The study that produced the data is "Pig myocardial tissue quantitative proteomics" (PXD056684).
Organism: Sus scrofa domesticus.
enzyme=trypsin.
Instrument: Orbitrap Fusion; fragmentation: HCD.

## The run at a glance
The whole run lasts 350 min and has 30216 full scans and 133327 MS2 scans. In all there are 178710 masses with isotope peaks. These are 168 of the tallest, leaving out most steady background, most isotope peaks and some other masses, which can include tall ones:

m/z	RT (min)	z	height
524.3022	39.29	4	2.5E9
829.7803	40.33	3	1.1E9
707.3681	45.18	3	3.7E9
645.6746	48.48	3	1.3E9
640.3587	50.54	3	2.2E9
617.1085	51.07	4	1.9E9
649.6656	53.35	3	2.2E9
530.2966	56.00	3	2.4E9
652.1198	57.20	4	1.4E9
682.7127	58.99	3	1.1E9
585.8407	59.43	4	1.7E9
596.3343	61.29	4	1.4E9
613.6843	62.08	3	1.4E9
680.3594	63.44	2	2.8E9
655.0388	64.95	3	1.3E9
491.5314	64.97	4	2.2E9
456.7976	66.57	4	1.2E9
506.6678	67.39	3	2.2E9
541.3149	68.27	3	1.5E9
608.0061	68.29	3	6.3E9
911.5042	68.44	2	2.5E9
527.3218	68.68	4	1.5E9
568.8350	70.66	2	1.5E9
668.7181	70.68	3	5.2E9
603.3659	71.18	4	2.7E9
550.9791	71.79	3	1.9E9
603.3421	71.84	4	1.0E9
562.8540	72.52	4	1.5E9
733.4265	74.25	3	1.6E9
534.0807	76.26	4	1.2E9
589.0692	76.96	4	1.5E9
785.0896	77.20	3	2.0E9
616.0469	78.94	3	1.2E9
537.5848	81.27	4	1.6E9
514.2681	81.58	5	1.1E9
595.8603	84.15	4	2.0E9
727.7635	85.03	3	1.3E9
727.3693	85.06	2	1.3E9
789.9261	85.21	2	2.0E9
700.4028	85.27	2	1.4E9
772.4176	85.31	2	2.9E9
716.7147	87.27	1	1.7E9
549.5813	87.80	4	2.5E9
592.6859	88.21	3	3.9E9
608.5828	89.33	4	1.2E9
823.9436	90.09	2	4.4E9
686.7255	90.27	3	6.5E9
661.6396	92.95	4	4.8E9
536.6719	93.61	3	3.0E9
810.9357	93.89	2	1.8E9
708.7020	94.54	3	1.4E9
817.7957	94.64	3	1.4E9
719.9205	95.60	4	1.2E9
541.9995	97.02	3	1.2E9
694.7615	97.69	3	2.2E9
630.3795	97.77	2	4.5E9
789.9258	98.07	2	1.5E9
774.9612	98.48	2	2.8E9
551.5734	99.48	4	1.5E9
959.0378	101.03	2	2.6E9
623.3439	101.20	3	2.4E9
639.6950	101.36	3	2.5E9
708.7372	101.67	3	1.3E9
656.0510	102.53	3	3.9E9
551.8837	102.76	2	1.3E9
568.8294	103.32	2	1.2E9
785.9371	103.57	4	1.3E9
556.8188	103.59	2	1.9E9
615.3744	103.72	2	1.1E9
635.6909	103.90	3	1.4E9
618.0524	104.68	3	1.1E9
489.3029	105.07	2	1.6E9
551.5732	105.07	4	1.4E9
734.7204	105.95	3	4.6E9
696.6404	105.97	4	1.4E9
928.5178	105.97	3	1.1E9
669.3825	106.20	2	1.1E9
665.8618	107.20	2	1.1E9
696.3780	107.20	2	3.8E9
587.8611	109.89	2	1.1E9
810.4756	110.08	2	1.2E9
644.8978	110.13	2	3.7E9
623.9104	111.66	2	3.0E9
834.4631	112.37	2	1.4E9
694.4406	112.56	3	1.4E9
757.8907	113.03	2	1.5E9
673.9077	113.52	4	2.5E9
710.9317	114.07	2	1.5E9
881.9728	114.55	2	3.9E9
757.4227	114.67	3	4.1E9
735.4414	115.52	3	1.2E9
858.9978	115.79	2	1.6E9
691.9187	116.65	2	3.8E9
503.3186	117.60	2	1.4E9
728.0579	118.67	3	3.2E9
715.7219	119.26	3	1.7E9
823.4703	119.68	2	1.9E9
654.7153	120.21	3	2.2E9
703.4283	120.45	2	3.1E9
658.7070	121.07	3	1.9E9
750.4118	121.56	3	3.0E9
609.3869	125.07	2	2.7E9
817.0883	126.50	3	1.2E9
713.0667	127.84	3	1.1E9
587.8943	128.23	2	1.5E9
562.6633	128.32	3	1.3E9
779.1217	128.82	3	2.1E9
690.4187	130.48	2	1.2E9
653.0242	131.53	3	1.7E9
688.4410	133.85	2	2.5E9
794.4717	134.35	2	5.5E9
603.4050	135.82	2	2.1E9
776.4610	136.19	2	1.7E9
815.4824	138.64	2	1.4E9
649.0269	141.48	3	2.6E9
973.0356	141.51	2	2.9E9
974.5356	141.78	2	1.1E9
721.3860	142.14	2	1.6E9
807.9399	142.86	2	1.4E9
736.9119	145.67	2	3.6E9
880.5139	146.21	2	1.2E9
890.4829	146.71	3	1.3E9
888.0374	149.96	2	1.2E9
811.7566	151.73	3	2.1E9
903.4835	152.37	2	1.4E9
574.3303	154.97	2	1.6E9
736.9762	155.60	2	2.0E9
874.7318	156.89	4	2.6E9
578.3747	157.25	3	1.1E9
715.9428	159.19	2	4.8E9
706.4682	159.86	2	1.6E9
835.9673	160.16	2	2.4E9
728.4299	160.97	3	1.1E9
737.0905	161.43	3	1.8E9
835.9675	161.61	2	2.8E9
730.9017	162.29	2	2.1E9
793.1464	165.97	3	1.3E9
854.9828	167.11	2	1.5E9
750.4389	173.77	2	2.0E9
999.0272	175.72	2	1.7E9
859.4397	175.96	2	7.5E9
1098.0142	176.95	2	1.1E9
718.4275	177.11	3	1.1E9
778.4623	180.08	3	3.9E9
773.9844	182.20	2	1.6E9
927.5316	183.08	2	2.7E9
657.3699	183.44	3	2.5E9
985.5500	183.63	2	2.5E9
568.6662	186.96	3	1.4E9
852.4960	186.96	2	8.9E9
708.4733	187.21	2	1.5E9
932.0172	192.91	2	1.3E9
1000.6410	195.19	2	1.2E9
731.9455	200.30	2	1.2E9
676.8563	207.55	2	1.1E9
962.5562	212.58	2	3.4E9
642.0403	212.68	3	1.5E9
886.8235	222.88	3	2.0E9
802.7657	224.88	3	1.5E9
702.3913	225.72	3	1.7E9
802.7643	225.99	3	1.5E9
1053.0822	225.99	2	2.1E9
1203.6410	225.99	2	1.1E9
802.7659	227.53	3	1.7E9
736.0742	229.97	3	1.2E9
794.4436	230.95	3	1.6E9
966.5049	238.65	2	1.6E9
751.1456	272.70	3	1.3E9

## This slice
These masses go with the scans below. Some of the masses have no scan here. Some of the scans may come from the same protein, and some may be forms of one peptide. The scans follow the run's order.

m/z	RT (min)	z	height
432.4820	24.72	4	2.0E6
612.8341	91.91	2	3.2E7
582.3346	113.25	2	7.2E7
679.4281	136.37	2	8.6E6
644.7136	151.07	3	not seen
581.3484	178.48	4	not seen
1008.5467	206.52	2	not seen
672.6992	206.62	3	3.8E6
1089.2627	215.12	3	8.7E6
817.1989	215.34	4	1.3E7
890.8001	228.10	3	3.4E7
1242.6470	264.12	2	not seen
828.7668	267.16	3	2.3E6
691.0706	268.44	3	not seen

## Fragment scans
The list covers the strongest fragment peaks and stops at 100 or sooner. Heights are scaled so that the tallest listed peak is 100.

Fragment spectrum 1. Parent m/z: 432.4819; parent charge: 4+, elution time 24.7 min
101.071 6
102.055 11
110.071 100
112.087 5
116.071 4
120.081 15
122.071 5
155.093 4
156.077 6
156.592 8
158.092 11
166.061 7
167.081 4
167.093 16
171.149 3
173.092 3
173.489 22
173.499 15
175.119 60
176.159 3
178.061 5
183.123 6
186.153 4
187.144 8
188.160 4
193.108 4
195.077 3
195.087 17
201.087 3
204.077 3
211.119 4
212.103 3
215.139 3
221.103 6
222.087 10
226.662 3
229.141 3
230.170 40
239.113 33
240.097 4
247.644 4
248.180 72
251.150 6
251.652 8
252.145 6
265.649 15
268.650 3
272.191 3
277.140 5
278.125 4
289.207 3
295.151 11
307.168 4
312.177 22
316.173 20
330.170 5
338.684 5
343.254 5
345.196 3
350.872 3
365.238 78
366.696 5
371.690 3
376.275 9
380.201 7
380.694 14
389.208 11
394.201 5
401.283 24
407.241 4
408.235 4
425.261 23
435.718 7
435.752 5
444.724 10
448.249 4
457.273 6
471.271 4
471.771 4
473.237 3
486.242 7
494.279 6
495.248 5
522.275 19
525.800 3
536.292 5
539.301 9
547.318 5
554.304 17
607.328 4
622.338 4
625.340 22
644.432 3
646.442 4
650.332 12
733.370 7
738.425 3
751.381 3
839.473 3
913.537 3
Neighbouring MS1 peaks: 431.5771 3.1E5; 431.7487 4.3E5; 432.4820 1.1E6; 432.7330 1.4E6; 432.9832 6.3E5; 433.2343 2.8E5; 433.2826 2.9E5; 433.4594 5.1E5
Ranking:
  [TMT6plex]-THYEQTLAELHR | 98%
Ion assignments:
  110.07 immonium H
  175.12 y1
  230.17 whole tag
  425.26 y3
  312.18 y2
  625.34 y5
  316.17 b3++
  554.30 y4
  380.69 b4++
  102.06 immonium E
  295.15 y2-NH3
  158.09 y1-NH3
  444.72 b5++
  156.59 y2++
  486.24 b6-H2O++
  435.72 b5-H2O++
  101.07 immonium Q
  495.25 b6++
  112.09 immonium R-NH3
  536.29 y4-H2O
  408.24 y3-NH3
  607.33 y5-H2O
  307.17 b3-H2O++
  738.43 y6
  839.47 y7
  268.65 y4-H2O++
  371.69 b4-H2O++

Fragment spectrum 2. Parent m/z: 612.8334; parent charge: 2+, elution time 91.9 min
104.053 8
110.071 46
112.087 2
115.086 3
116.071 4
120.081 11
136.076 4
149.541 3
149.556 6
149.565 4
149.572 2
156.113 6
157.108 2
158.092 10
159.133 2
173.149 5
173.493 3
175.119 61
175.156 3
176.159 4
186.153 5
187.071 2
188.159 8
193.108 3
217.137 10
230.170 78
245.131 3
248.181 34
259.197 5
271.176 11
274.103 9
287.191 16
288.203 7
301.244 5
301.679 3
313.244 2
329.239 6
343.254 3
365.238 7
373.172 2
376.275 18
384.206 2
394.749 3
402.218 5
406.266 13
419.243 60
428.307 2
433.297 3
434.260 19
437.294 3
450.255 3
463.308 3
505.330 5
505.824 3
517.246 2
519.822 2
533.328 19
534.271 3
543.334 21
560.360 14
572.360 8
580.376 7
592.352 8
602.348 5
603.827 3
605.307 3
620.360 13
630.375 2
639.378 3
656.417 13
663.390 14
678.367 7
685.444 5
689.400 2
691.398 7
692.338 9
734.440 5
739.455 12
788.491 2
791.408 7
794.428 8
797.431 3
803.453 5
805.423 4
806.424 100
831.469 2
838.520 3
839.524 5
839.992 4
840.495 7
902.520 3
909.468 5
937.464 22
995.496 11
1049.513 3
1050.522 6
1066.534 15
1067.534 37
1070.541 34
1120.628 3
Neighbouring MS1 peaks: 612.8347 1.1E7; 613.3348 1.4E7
Ranking:
  [TMT6plex]-GFVSADMIR | 99%
Ion assignments:
  806.42 b6
  230.17 whole tag
  175.12 y1
  419.24 y3
  937.46 b7
  533.33 b3
  434.26 b2
  287.19 b1
  620.36 b4
  406.27 a2
  120.08 immonium F
  271.18 y2-NH3
  158.09 y1-NH3
  217.14 internal-MI-CO
  274.10 internal-SAD
  692.34 y6
  104.05 immonium M
  691.40 b5
  791.41 y7
  288.20 y2
  602.35 b4-H2O
  259.20 a1
  505.33 a3
  402.22 y3-NH3
  909.47 a7
  534.27 y4
  605.31 y5
  245.13 internal-MI
  603.83 precursor-H2O++
  517.25 y4-NH3
  373.17 internal-VSAD
  157.11 y1-H2O
  112.09 immonium R-NH3
  187.07 internal-AD

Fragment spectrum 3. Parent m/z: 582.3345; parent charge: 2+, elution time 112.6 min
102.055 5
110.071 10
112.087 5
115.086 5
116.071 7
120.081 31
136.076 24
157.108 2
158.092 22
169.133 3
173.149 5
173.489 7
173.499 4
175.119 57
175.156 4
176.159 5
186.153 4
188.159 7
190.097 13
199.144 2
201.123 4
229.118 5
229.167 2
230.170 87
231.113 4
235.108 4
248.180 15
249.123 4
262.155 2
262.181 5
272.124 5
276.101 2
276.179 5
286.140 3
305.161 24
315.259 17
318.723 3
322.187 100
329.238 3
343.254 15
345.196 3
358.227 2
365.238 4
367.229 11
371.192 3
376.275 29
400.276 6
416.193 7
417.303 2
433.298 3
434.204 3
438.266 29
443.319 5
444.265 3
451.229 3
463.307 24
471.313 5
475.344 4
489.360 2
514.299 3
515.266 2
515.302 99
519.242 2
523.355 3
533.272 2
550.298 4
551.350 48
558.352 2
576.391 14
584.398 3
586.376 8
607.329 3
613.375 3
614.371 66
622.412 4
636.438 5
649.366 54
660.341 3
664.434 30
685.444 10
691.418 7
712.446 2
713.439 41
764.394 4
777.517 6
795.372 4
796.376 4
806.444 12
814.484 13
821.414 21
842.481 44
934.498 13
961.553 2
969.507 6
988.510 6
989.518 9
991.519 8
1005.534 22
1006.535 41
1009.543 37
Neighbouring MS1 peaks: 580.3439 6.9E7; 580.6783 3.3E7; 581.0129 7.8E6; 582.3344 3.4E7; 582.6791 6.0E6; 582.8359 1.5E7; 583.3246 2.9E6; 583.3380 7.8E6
Ranking:
  [TMT6plex]-LGDVVEFR | 99%
Ion assignments:
  322.19 y2
  515.30 b3
  230.17 whole tag
  614.37 b4
  175.12 y1
  649.37 y5
  842.48 b6
  713.44 b5
  120.08 immonium F
  305.16 y2-NH3
  158.09 y1-NH3
  821.41 y7
  315.26 a1
  343.25 b1
  814.48 a6
  685.44 a5
  586.38 a4
  400.28 b2
  102.06 immonium E
  229.12 internal-VE
  272.12 internal-GDV
  112.09 immonium R-NH3
  550.30 y4
  764.39 y6
  201.12 internal-VE-CO
  451.23 y3
  371.19 internal-GDVV
  434.20 y3-NH3
  157.11 y1-H2O
  199.14 internal-VV
  533.27 y4-NH3

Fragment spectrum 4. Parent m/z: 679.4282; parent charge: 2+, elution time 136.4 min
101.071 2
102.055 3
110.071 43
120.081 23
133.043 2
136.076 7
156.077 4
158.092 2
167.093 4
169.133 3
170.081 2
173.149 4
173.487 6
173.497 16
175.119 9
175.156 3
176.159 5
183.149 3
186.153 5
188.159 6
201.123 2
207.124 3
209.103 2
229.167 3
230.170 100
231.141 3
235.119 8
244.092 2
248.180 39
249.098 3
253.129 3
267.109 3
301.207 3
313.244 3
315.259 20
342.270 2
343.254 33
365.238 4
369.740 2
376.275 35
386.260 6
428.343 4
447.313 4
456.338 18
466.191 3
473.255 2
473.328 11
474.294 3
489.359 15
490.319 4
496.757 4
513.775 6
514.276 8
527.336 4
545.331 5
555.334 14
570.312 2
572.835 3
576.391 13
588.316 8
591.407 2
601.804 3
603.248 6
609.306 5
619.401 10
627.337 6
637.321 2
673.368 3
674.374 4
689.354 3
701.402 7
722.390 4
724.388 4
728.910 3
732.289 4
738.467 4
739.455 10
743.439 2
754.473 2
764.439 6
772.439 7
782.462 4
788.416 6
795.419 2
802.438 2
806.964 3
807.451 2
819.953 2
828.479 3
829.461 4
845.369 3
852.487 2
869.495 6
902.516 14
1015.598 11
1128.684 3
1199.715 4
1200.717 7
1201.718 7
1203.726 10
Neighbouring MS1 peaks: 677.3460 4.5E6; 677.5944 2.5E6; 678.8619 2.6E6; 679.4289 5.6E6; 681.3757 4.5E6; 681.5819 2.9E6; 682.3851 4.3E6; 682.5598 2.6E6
Ranking:
  [TMT6plex]-IIYYSLK[TMT6plex] | 55%
  [TMT6plex]-IYIYSLK[TMT6plex] | 20%
The peaks leave doubt about the order of one residue pair.
Ion assignments under the best match:
  230.17 whole tag
  376.28 y1
  343.25 b1
  315.26 a1
  456.34 b2
  489.36 y2
  902.52 y5
  576.39 y3
  1015.60 y6
  739.46 y4
  619.40 b3
  136.08 immonium Y
  869.50 b5
  782.46 b4
  428.34 a2
  591.41 a3
  754.47 a4

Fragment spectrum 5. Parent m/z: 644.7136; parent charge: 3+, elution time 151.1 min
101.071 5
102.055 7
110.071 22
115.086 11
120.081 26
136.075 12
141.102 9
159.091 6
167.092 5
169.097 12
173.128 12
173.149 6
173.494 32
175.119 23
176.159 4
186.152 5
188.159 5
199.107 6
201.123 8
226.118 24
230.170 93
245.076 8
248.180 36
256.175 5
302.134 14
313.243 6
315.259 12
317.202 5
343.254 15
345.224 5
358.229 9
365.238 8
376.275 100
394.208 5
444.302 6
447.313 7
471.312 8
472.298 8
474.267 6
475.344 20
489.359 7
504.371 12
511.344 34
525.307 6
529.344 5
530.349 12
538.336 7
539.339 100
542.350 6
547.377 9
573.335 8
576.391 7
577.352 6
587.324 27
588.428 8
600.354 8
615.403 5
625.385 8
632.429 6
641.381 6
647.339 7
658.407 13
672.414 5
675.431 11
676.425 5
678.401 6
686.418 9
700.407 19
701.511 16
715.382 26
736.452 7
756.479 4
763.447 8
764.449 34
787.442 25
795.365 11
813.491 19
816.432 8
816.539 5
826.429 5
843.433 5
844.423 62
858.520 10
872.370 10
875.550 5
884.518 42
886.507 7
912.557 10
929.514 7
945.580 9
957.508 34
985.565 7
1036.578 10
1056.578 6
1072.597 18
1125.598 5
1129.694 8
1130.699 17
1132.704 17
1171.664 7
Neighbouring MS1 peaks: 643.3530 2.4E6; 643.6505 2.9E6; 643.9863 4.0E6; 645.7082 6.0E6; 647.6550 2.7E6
Ranking: no confident match
Some peaks fit a peptide that may have been co-isolated: [TMT6plex]-LEDLIVK[TMT6plex] (2+), giving y1 376.28, b2 472.30, y2 475.34, b3 587.32, y3 588.43, b4 700.41, y4 701.51, b5 813.49, y5 816.54, b6 912.56, y6 945.58

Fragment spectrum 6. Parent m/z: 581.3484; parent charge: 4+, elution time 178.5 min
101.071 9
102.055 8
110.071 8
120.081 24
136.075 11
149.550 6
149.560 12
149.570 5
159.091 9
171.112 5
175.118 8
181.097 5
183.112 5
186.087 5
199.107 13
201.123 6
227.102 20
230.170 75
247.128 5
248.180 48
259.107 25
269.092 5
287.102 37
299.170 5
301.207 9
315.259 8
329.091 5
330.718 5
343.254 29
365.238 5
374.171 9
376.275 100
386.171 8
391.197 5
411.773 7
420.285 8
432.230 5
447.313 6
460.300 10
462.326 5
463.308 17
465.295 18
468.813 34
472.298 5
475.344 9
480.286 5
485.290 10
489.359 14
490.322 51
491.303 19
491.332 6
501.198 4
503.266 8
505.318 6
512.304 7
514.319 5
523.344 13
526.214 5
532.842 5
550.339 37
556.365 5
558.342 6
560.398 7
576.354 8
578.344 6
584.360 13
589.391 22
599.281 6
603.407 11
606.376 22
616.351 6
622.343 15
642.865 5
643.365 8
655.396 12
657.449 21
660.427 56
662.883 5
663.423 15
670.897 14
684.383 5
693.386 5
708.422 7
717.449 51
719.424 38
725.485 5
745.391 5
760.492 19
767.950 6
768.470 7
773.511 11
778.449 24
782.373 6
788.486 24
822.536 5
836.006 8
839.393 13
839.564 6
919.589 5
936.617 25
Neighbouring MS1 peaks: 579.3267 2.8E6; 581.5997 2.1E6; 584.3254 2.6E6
Ranking: no reliable match
Some peaks fit a peptide that may have been co-isolated: [TMT6plex]-LFVALQGC[Carbamidomethyl]MDK[TMT6plex] (3+), giving y1 376.28, b2 490.32, y2 491.30, b3 589.39, y3 622.34, b4 660.43, b5 773.51, y4 782.37, y5 839.39

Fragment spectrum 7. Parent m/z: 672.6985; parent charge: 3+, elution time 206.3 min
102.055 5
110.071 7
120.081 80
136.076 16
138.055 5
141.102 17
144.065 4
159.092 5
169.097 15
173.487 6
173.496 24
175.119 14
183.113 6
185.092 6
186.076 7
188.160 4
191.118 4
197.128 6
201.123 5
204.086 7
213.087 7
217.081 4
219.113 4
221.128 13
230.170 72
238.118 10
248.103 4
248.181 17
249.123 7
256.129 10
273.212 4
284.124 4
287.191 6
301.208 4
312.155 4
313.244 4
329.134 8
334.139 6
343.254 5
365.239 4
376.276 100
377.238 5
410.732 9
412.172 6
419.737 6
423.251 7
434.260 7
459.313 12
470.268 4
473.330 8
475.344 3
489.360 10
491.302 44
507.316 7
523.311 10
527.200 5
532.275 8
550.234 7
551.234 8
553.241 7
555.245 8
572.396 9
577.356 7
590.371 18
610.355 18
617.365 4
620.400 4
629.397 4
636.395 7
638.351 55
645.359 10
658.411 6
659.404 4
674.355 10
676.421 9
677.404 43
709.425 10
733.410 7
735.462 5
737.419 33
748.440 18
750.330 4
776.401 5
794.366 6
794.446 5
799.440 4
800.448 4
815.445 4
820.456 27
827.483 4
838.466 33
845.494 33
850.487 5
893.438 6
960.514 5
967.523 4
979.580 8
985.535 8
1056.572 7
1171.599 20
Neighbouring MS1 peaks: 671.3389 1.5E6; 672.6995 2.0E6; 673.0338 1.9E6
Ranking:
  [TMT6plex]-GFGFVTFADPASVDK[TMT6plex] | 99%
Ion assignments:
  376.28 y1
  120.08 immonium F
  230.17 whole tag
  638.35 b4
  491.30 y2
  677.40 y4
  737.42 b5
  838.47 b6
  845.49 y6
  820.46 b6-H2O
  1171.60 b9
  590.37 y3
  610.36 a4
  748.44 y5
  141.10 internal-PA-CO
  169.10 internal-PA
  221.13 internal-TF-CO
  709.43 a5
  256.13 internal-PAS
  238.12 internal-PAS-H2O
  985.54 b7
  249.12 internal-TF
  423.25 y6++
  1056.57 b8
  213.09 internal-DP
  434.26 b2
  183.11 internal-VT-H2O
  334.14 internal-FAD
  287.19 b1
  185.09 internal-DP-CO
  960.51 y7
  201.12 internal-VT
  967.52 b7-H2O
  219.11 internal-FA
  827.48 y6-H2O
  191.12 internal-FA-CO
  284.12 internal-ADP

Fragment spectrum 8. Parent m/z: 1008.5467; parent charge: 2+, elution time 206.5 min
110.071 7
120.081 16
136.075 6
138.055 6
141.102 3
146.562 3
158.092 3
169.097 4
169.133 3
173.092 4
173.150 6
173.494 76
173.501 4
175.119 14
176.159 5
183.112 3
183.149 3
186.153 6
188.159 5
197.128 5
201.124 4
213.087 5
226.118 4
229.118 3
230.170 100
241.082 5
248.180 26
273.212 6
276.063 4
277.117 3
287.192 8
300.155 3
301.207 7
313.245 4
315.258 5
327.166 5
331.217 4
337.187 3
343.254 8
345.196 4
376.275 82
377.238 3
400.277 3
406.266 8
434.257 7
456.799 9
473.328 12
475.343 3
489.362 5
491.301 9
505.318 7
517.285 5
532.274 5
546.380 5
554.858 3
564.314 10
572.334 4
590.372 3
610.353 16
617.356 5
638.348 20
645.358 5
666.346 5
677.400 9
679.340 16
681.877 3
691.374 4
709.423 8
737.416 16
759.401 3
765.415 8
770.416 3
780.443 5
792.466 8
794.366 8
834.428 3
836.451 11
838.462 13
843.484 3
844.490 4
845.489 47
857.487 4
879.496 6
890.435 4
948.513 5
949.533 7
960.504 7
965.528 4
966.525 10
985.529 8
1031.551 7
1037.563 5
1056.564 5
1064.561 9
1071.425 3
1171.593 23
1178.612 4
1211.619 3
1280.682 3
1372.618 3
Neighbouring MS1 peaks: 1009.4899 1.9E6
The same neutral mass as scan 7, in a different charge state and at about the same time. The peaks in common include that scan's b7, b8, b9, y1, y2, y3, y4 and y6.
Ranking:
  [TMT6plex]-GFGFVTFADPASVDK[TMT6plex] | 99%
Ion assignments:
  230.17 whole tag
  376.28 y1
  845.49 y6
  1171.59 b9
  638.35 b4
  610.35 a4
  120.08 immonium F
  737.42 b5
  838.46 b6
  491.30 y2
  677.40 y4
  287.19 b1
  406.27 a2
  709.42 a5
  985.53 b7
  434.26 b2
  1031.55 y8
  1056.56 b8
  1178.61 y9
  590.37 y3

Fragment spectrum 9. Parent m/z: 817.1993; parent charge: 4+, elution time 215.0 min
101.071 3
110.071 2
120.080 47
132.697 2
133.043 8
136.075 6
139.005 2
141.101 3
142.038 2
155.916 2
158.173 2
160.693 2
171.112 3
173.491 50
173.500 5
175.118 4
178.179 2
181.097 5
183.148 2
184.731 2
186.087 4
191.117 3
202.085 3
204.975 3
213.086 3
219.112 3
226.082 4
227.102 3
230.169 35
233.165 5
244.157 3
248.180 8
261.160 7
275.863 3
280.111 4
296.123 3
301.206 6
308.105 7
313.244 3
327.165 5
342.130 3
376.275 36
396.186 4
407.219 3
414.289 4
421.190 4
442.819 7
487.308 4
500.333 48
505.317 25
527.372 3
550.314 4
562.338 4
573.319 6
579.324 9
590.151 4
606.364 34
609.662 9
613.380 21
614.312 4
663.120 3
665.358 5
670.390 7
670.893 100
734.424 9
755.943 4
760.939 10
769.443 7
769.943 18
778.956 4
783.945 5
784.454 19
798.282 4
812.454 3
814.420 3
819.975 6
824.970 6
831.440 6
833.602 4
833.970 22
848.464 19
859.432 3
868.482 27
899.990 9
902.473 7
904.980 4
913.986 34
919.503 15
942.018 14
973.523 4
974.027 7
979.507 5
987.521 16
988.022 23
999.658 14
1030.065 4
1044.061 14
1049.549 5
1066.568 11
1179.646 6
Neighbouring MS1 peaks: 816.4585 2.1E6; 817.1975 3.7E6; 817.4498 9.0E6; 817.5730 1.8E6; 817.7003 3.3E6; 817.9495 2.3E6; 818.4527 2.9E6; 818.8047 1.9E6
Ranking:
  [TMT6plex]-AILK[TMT6plex]DPEDPTQC[Carbamidomethyl]FLLFANQTEK[TMT6plex] | 99%
Ion assignments:
  670.89 b8++
  500.33 b5++
  120.08 immonium F
  376.28 y1
  230.17 whole tag
  913.99 b12++
  606.36 y3
  505.32 y2
  988.02 b13++ M+1
  833.97 b11++
  613.38 b7++
  848.46 y5
  769.94 b10++
  987.52 b13++
  919.50 y6
  999.66 b5
  1044.06 b14++
  1066.57 y7
  760.94 b10-H2O++
  734.42 y4
  133.04 immonium C(cam)
  442.82 b4++
  902.47 y6-NH3
  308.11 internal-C[Carbamidomethyl]F
  261.16 internal-FL
  824.97 b11-H2O++
  831.44 y5-NH3
  1179.65 y8
  301.21 b1
  233.17 internal-FL-CO
  327.17 internal-PTQ
  1049.55 y7-NH3
  414.29 b2
  280.11 internal-C[Carbamidomethyl]F-CO
  487.31 y2-H2O
  904.98 b12-H2O++
  421.19 internal-C[Carbamidomethyl]FL
  186.09 internal-AN
  527.37 b3
  342.13 internal-DPE
  213.09 internal-DP
  191.12 internal-FA-CO
  101.07 immonium Q
  227.10 internal-PE
  244.16 y2-H2O++
  219.11 internal-FA

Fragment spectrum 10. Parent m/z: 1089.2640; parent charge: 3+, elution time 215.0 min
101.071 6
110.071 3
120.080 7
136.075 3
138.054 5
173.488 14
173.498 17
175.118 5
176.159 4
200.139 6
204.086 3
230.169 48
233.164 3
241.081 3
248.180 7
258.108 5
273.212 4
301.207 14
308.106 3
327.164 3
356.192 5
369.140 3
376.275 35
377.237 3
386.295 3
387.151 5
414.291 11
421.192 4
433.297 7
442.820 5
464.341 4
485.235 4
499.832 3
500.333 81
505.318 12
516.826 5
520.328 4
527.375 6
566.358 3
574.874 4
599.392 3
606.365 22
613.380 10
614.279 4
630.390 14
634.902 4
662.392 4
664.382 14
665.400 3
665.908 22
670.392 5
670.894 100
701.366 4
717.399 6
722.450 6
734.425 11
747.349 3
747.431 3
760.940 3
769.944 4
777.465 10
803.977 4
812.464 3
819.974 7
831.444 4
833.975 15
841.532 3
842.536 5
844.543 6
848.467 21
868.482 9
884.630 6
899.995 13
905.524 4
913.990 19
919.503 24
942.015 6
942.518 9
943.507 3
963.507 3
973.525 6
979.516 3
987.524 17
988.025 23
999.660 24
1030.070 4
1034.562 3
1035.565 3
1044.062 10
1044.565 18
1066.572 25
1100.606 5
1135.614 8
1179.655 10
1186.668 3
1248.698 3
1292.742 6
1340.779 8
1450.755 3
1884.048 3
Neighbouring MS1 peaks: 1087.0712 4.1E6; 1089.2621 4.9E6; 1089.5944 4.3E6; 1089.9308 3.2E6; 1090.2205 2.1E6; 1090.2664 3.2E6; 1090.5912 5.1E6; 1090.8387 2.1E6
Same neutral mass as scan 9, in a different charge state and at about the same time. Shared peaks include that scan's y1, y2, y3, y4, y5, y6, y7 and y8.
Ranking:
  [TMT6plex]-AILK[TMT6plex]DPEDPTQC[Carbamidomethyl]FLLFANQTEK[TMT6plex] | 99%
Ion assignments:
  670.89 b8++
  500.33 b5++
  230.17 whole tag
  376.28 y1
  1066.57 y7
  919.50 y6
  999.66 b5
  988.03 b13++ M+1
  606.37 y3
  848.47 y5
  913.99 b12++
  1044.57 b14++ M+1
  987.52 b13++
  833.98 b11++
  301.21 b1
  505.32 y2
  414.29 b2
  734.43 y4
  1044.06 b14++
  1179.66 y8
  613.38 b7++
  1340.78 b8
  120.08 immonium F
  884.63 b4
  1292.74 y9
  717.40 y4-NH3
  527.38 b3
  101.07 immonium Q
  1100.61 b15++
  442.82 b4++
  831.44 y5-NH3
  769.94 b10++
  273.21 a1
  421.19 internal-C[Carbamidomethyl]FL
  760.94 b10-H2O++
  963.51 y14++
  386.30 a2
  327.16 internal-PTQ
  308.11 internal-C[Carbamidomethyl]F
  747.35 internal-PTQC[Carbamidomethyl]FL

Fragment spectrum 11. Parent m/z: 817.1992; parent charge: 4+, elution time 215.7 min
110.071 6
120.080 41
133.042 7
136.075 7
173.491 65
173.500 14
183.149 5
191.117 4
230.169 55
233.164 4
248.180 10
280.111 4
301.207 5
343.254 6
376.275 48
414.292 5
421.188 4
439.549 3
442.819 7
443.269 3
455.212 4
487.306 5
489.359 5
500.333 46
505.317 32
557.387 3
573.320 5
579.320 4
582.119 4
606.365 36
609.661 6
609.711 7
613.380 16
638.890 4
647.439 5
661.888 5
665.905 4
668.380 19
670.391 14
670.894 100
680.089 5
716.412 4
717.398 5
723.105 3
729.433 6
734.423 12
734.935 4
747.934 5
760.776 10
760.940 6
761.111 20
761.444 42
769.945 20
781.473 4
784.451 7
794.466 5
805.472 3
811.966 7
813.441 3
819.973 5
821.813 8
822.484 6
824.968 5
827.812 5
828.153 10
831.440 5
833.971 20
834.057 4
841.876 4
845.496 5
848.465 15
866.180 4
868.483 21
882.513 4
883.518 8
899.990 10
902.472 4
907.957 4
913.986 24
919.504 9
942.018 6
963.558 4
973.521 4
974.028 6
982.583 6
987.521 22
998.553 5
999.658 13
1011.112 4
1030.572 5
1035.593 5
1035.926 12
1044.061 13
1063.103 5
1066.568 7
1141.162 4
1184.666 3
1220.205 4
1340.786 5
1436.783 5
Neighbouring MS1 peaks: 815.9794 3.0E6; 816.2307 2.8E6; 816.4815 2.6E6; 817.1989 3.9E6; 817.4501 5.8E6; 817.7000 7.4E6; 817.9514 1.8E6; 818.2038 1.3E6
The same precursor as scan 9. Recurring here: that scan's b14++, y1, y2, y3, y4, y5, y6 and y7.
Ranking:
  [TMT6plex]-AILK[TMT6plex]DPEDPTQC[Carbamidomethyl]FLLFANQTEK[TMT6plex] | 99%
Ion assignments:
  670.89 b8++
  230.17 whole tag
  376.28 y1
  500.33 b5++
  120.08 immonium F
  606.37 y3
  505.32 y2
  913.99 b12++
  987.52 b13++
  769.95 b10++
  833.97 b11++
  613.38 b7++
  848.47 y5
  999.66 b5
  1044.06 b14++
  734.42 y4
  919.50 y6
  1066.57 y7
  133.04 immonium C(cam)
  442.82 b4++
  760.94 b10-H2O++
  301.21 b1
  831.44 y5-NH3
  824.97 b11-H2O++
  717.40 y4-NH3
  414.29 b2
  487.31 y2-H2O
  1340.79 b8
  661.89 b8-H2O++
  902.47 y6-NH3
  716.41 y4-H2O
  421.19 internal-C[Carbamidomethyl]FL
Looks chimeric with: [TMT6plex]-LTLGDREVELLK[TMT6plex]PIEDVTIYEK[TMT6plex] (4+), giving b3 557.39, y3 668.38, b5 729.43, y5 882.51

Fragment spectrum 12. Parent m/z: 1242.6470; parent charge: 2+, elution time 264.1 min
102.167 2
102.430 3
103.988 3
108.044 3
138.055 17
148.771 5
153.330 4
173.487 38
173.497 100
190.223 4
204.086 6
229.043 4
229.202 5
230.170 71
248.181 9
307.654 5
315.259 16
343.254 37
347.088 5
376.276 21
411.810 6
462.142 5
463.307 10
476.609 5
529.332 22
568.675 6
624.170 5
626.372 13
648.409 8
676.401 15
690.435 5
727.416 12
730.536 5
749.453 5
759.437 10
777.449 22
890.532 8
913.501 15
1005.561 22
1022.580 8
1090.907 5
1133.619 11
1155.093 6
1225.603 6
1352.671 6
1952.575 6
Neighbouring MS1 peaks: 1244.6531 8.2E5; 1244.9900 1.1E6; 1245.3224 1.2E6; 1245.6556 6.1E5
Ranking:
  [TMT6plex]-LWFTLDQPPEDWTYSK[TMT6plex] | 99%
Ion assignments:
  230.17 whole tag
  343.25 b1
  1005.56 b6
  777.45 b4
  529.33 b2
  376.28 y1
  315.26 a1
  676.40 b3
  913.50 y5
  626.37 y3
  727.42 y4
  1133.62 b7
  463.31 y2
  759.44 b4-H2O
  648.41 a3
  890.53 b5
  749.45 a4

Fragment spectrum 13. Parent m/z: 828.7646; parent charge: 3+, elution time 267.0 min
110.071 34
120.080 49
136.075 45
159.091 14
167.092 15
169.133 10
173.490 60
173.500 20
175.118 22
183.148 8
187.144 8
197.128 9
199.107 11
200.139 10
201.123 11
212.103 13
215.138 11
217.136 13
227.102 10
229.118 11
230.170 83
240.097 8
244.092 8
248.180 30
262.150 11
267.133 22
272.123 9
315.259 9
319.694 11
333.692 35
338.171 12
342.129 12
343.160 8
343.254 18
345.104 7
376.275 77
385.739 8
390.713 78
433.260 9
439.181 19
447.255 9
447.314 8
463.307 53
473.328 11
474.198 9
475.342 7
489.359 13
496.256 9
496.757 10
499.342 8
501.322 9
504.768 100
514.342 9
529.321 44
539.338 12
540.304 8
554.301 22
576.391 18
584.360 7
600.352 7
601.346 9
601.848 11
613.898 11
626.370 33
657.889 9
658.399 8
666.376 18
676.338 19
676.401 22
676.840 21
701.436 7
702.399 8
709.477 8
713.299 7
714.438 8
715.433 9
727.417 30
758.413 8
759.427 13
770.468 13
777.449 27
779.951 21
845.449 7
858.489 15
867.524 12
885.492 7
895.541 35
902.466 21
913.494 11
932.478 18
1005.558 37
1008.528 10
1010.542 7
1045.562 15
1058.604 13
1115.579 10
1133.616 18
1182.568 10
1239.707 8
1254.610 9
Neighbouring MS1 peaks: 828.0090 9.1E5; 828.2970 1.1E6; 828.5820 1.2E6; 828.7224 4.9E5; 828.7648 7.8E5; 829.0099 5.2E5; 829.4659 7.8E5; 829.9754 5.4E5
The same neutral mass as scan 12, at another charge, but 3 min later. Shared peaks include that scan's b4, b6, b7, y1, y2, y3, y4 and y5.
Ranking:
  [TMT6plex]-LWFTLDQPPEDWTYSK[TMT6plex] | 99%
Ion assignments:
  230.17 whole tag
  376.28 y1
  463.31 y2
  120.08 immonium F
  136.08 immonium Y
  1005.56 b6
  626.37 y3
  727.42 y4
  777.45 b4
  676.40 b3
  676.84 y9++ M+1
  439.18 internal-PPED
  676.34 y9++
  343.25 b1
  1133.62 b7
  159.09 immonium W
  342.13 internal-PED
  913.49 y5
  315.26 a1
  1254.61 y8

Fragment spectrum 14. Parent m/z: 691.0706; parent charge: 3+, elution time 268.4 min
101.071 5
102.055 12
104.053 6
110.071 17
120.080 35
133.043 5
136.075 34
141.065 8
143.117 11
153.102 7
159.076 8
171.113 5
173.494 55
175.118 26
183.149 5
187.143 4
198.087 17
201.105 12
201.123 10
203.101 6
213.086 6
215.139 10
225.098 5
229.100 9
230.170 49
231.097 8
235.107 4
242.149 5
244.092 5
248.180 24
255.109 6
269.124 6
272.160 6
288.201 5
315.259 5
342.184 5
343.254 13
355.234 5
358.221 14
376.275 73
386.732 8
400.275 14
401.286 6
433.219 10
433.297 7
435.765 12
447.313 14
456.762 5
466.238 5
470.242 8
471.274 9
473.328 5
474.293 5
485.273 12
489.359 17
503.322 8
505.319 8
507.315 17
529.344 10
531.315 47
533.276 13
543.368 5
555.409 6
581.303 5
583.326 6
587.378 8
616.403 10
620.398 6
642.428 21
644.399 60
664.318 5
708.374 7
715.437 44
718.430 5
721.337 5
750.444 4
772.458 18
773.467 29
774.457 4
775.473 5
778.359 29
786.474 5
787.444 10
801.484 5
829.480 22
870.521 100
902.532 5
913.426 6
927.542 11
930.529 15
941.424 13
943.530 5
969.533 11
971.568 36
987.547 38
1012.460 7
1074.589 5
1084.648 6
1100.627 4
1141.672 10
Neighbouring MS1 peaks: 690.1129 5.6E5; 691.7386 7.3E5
Ranking:
  [TMT6plex]-LGMIAGGTGITPMLQLIR | 99%
Ion assignments:
  870.52 y7
  644.40 b4
  230.17 whole tag
  531.32 b3
  715.44 b5
  987.55 b9
  971.57 y8
  773.47 y6
  175.12 y1
  829.48 b7
  642.43 y5
  772.46 b6
  930.53 b8
  400.28 b2
  343.25 b1
  201.11 internal-PM-CO
  435.77 y7++
  143.12 internal-GI-CO
  969.53 b9-H2O
  1141.67 y10
  529.34 y4
  215.14 internal-IT
  616.40 a4
  229.10 internal-PM
  503.32 a3
  159.08 internal-GT
  470.24 internal-PMLQ
  141.07 internal-GT-H2O
  272.16 internal-TGI
  401.29 y3
  583.33 internal-PMLQL
  1084.65 y9
  104.05 immonium M
  288.20 y2
  242.15 internal-LQ
  342.18 internal-PML
  355.23 internal-LQL
  902.53 a8
  801.48 a7
  171.11 internal-GI
  101.07 immonium Q
  315.26 a1
  187.14 internal-IT-CO
  1100.63 b10

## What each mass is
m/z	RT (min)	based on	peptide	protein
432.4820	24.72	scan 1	[TMT6plex]-THYEQTLAELHR	PACSIN3
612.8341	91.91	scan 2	[TMT6plex]-GFVSADMIR	cytochrome-b5 reductase (A0A8D0WV32)
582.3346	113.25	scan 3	[TMT6plex]-LGDVVEFR	cytochrome-b5 reductase (A0A8D0WV32)
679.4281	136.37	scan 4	[TMT6plex]-IIYYSLK[TMT6plex] (uncertain)	-
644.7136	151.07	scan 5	unlabelled	-
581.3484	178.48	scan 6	unlabelled	-
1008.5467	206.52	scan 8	[TMT6plex]-GFGFVTFADPASVDK[TMT6plex]	a variant or close relative of HNRNPA2B1
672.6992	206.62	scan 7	[TMT6plex]-GFGFVTFADPASVDK[TMT6plex]	a variant or close relative of HNRNPA2B1
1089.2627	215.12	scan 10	[TMT6plex]-AILK[TMT6plex]DPEDPTQC[Carbamidomethyl]FLLFANQTEK[TMT6plex]	cytochrome-b5 reductase (A0A8D0WV32)
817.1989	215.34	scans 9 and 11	[TMT6plex]-AILK[TMT6plex]DPEDPTQC[Carbamidomethyl]FLLFANQTEK[TMT6plex]	cytochrome-b5 reductase (A0A8D0WV32)
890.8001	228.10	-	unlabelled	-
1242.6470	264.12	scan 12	[TMT6plex]-LWFTLDQPPEDWTYSK[TMT6plex]	cytochrome-b5 reductase (A0A8D0WV32)
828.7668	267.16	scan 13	[TMT6plex]-LWFTLDQPPEDWTYSK[TMT6plex]	cytochrome-b5 reductase (A0A8D0WV32)
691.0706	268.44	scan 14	[TMT6plex]-LGMIAGGTGITPMLQLIR	cytochrome-b5 reductase (A0A8D0WV32)

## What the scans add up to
- Scans 2, 3, 9, 10, 11, 12, 13 and 14: 5 peptides of cytochrome-b5 reductase (A0A8D0WV32). These scans cover residues 322-329, 361-400 and 421-445 of its 487 residues.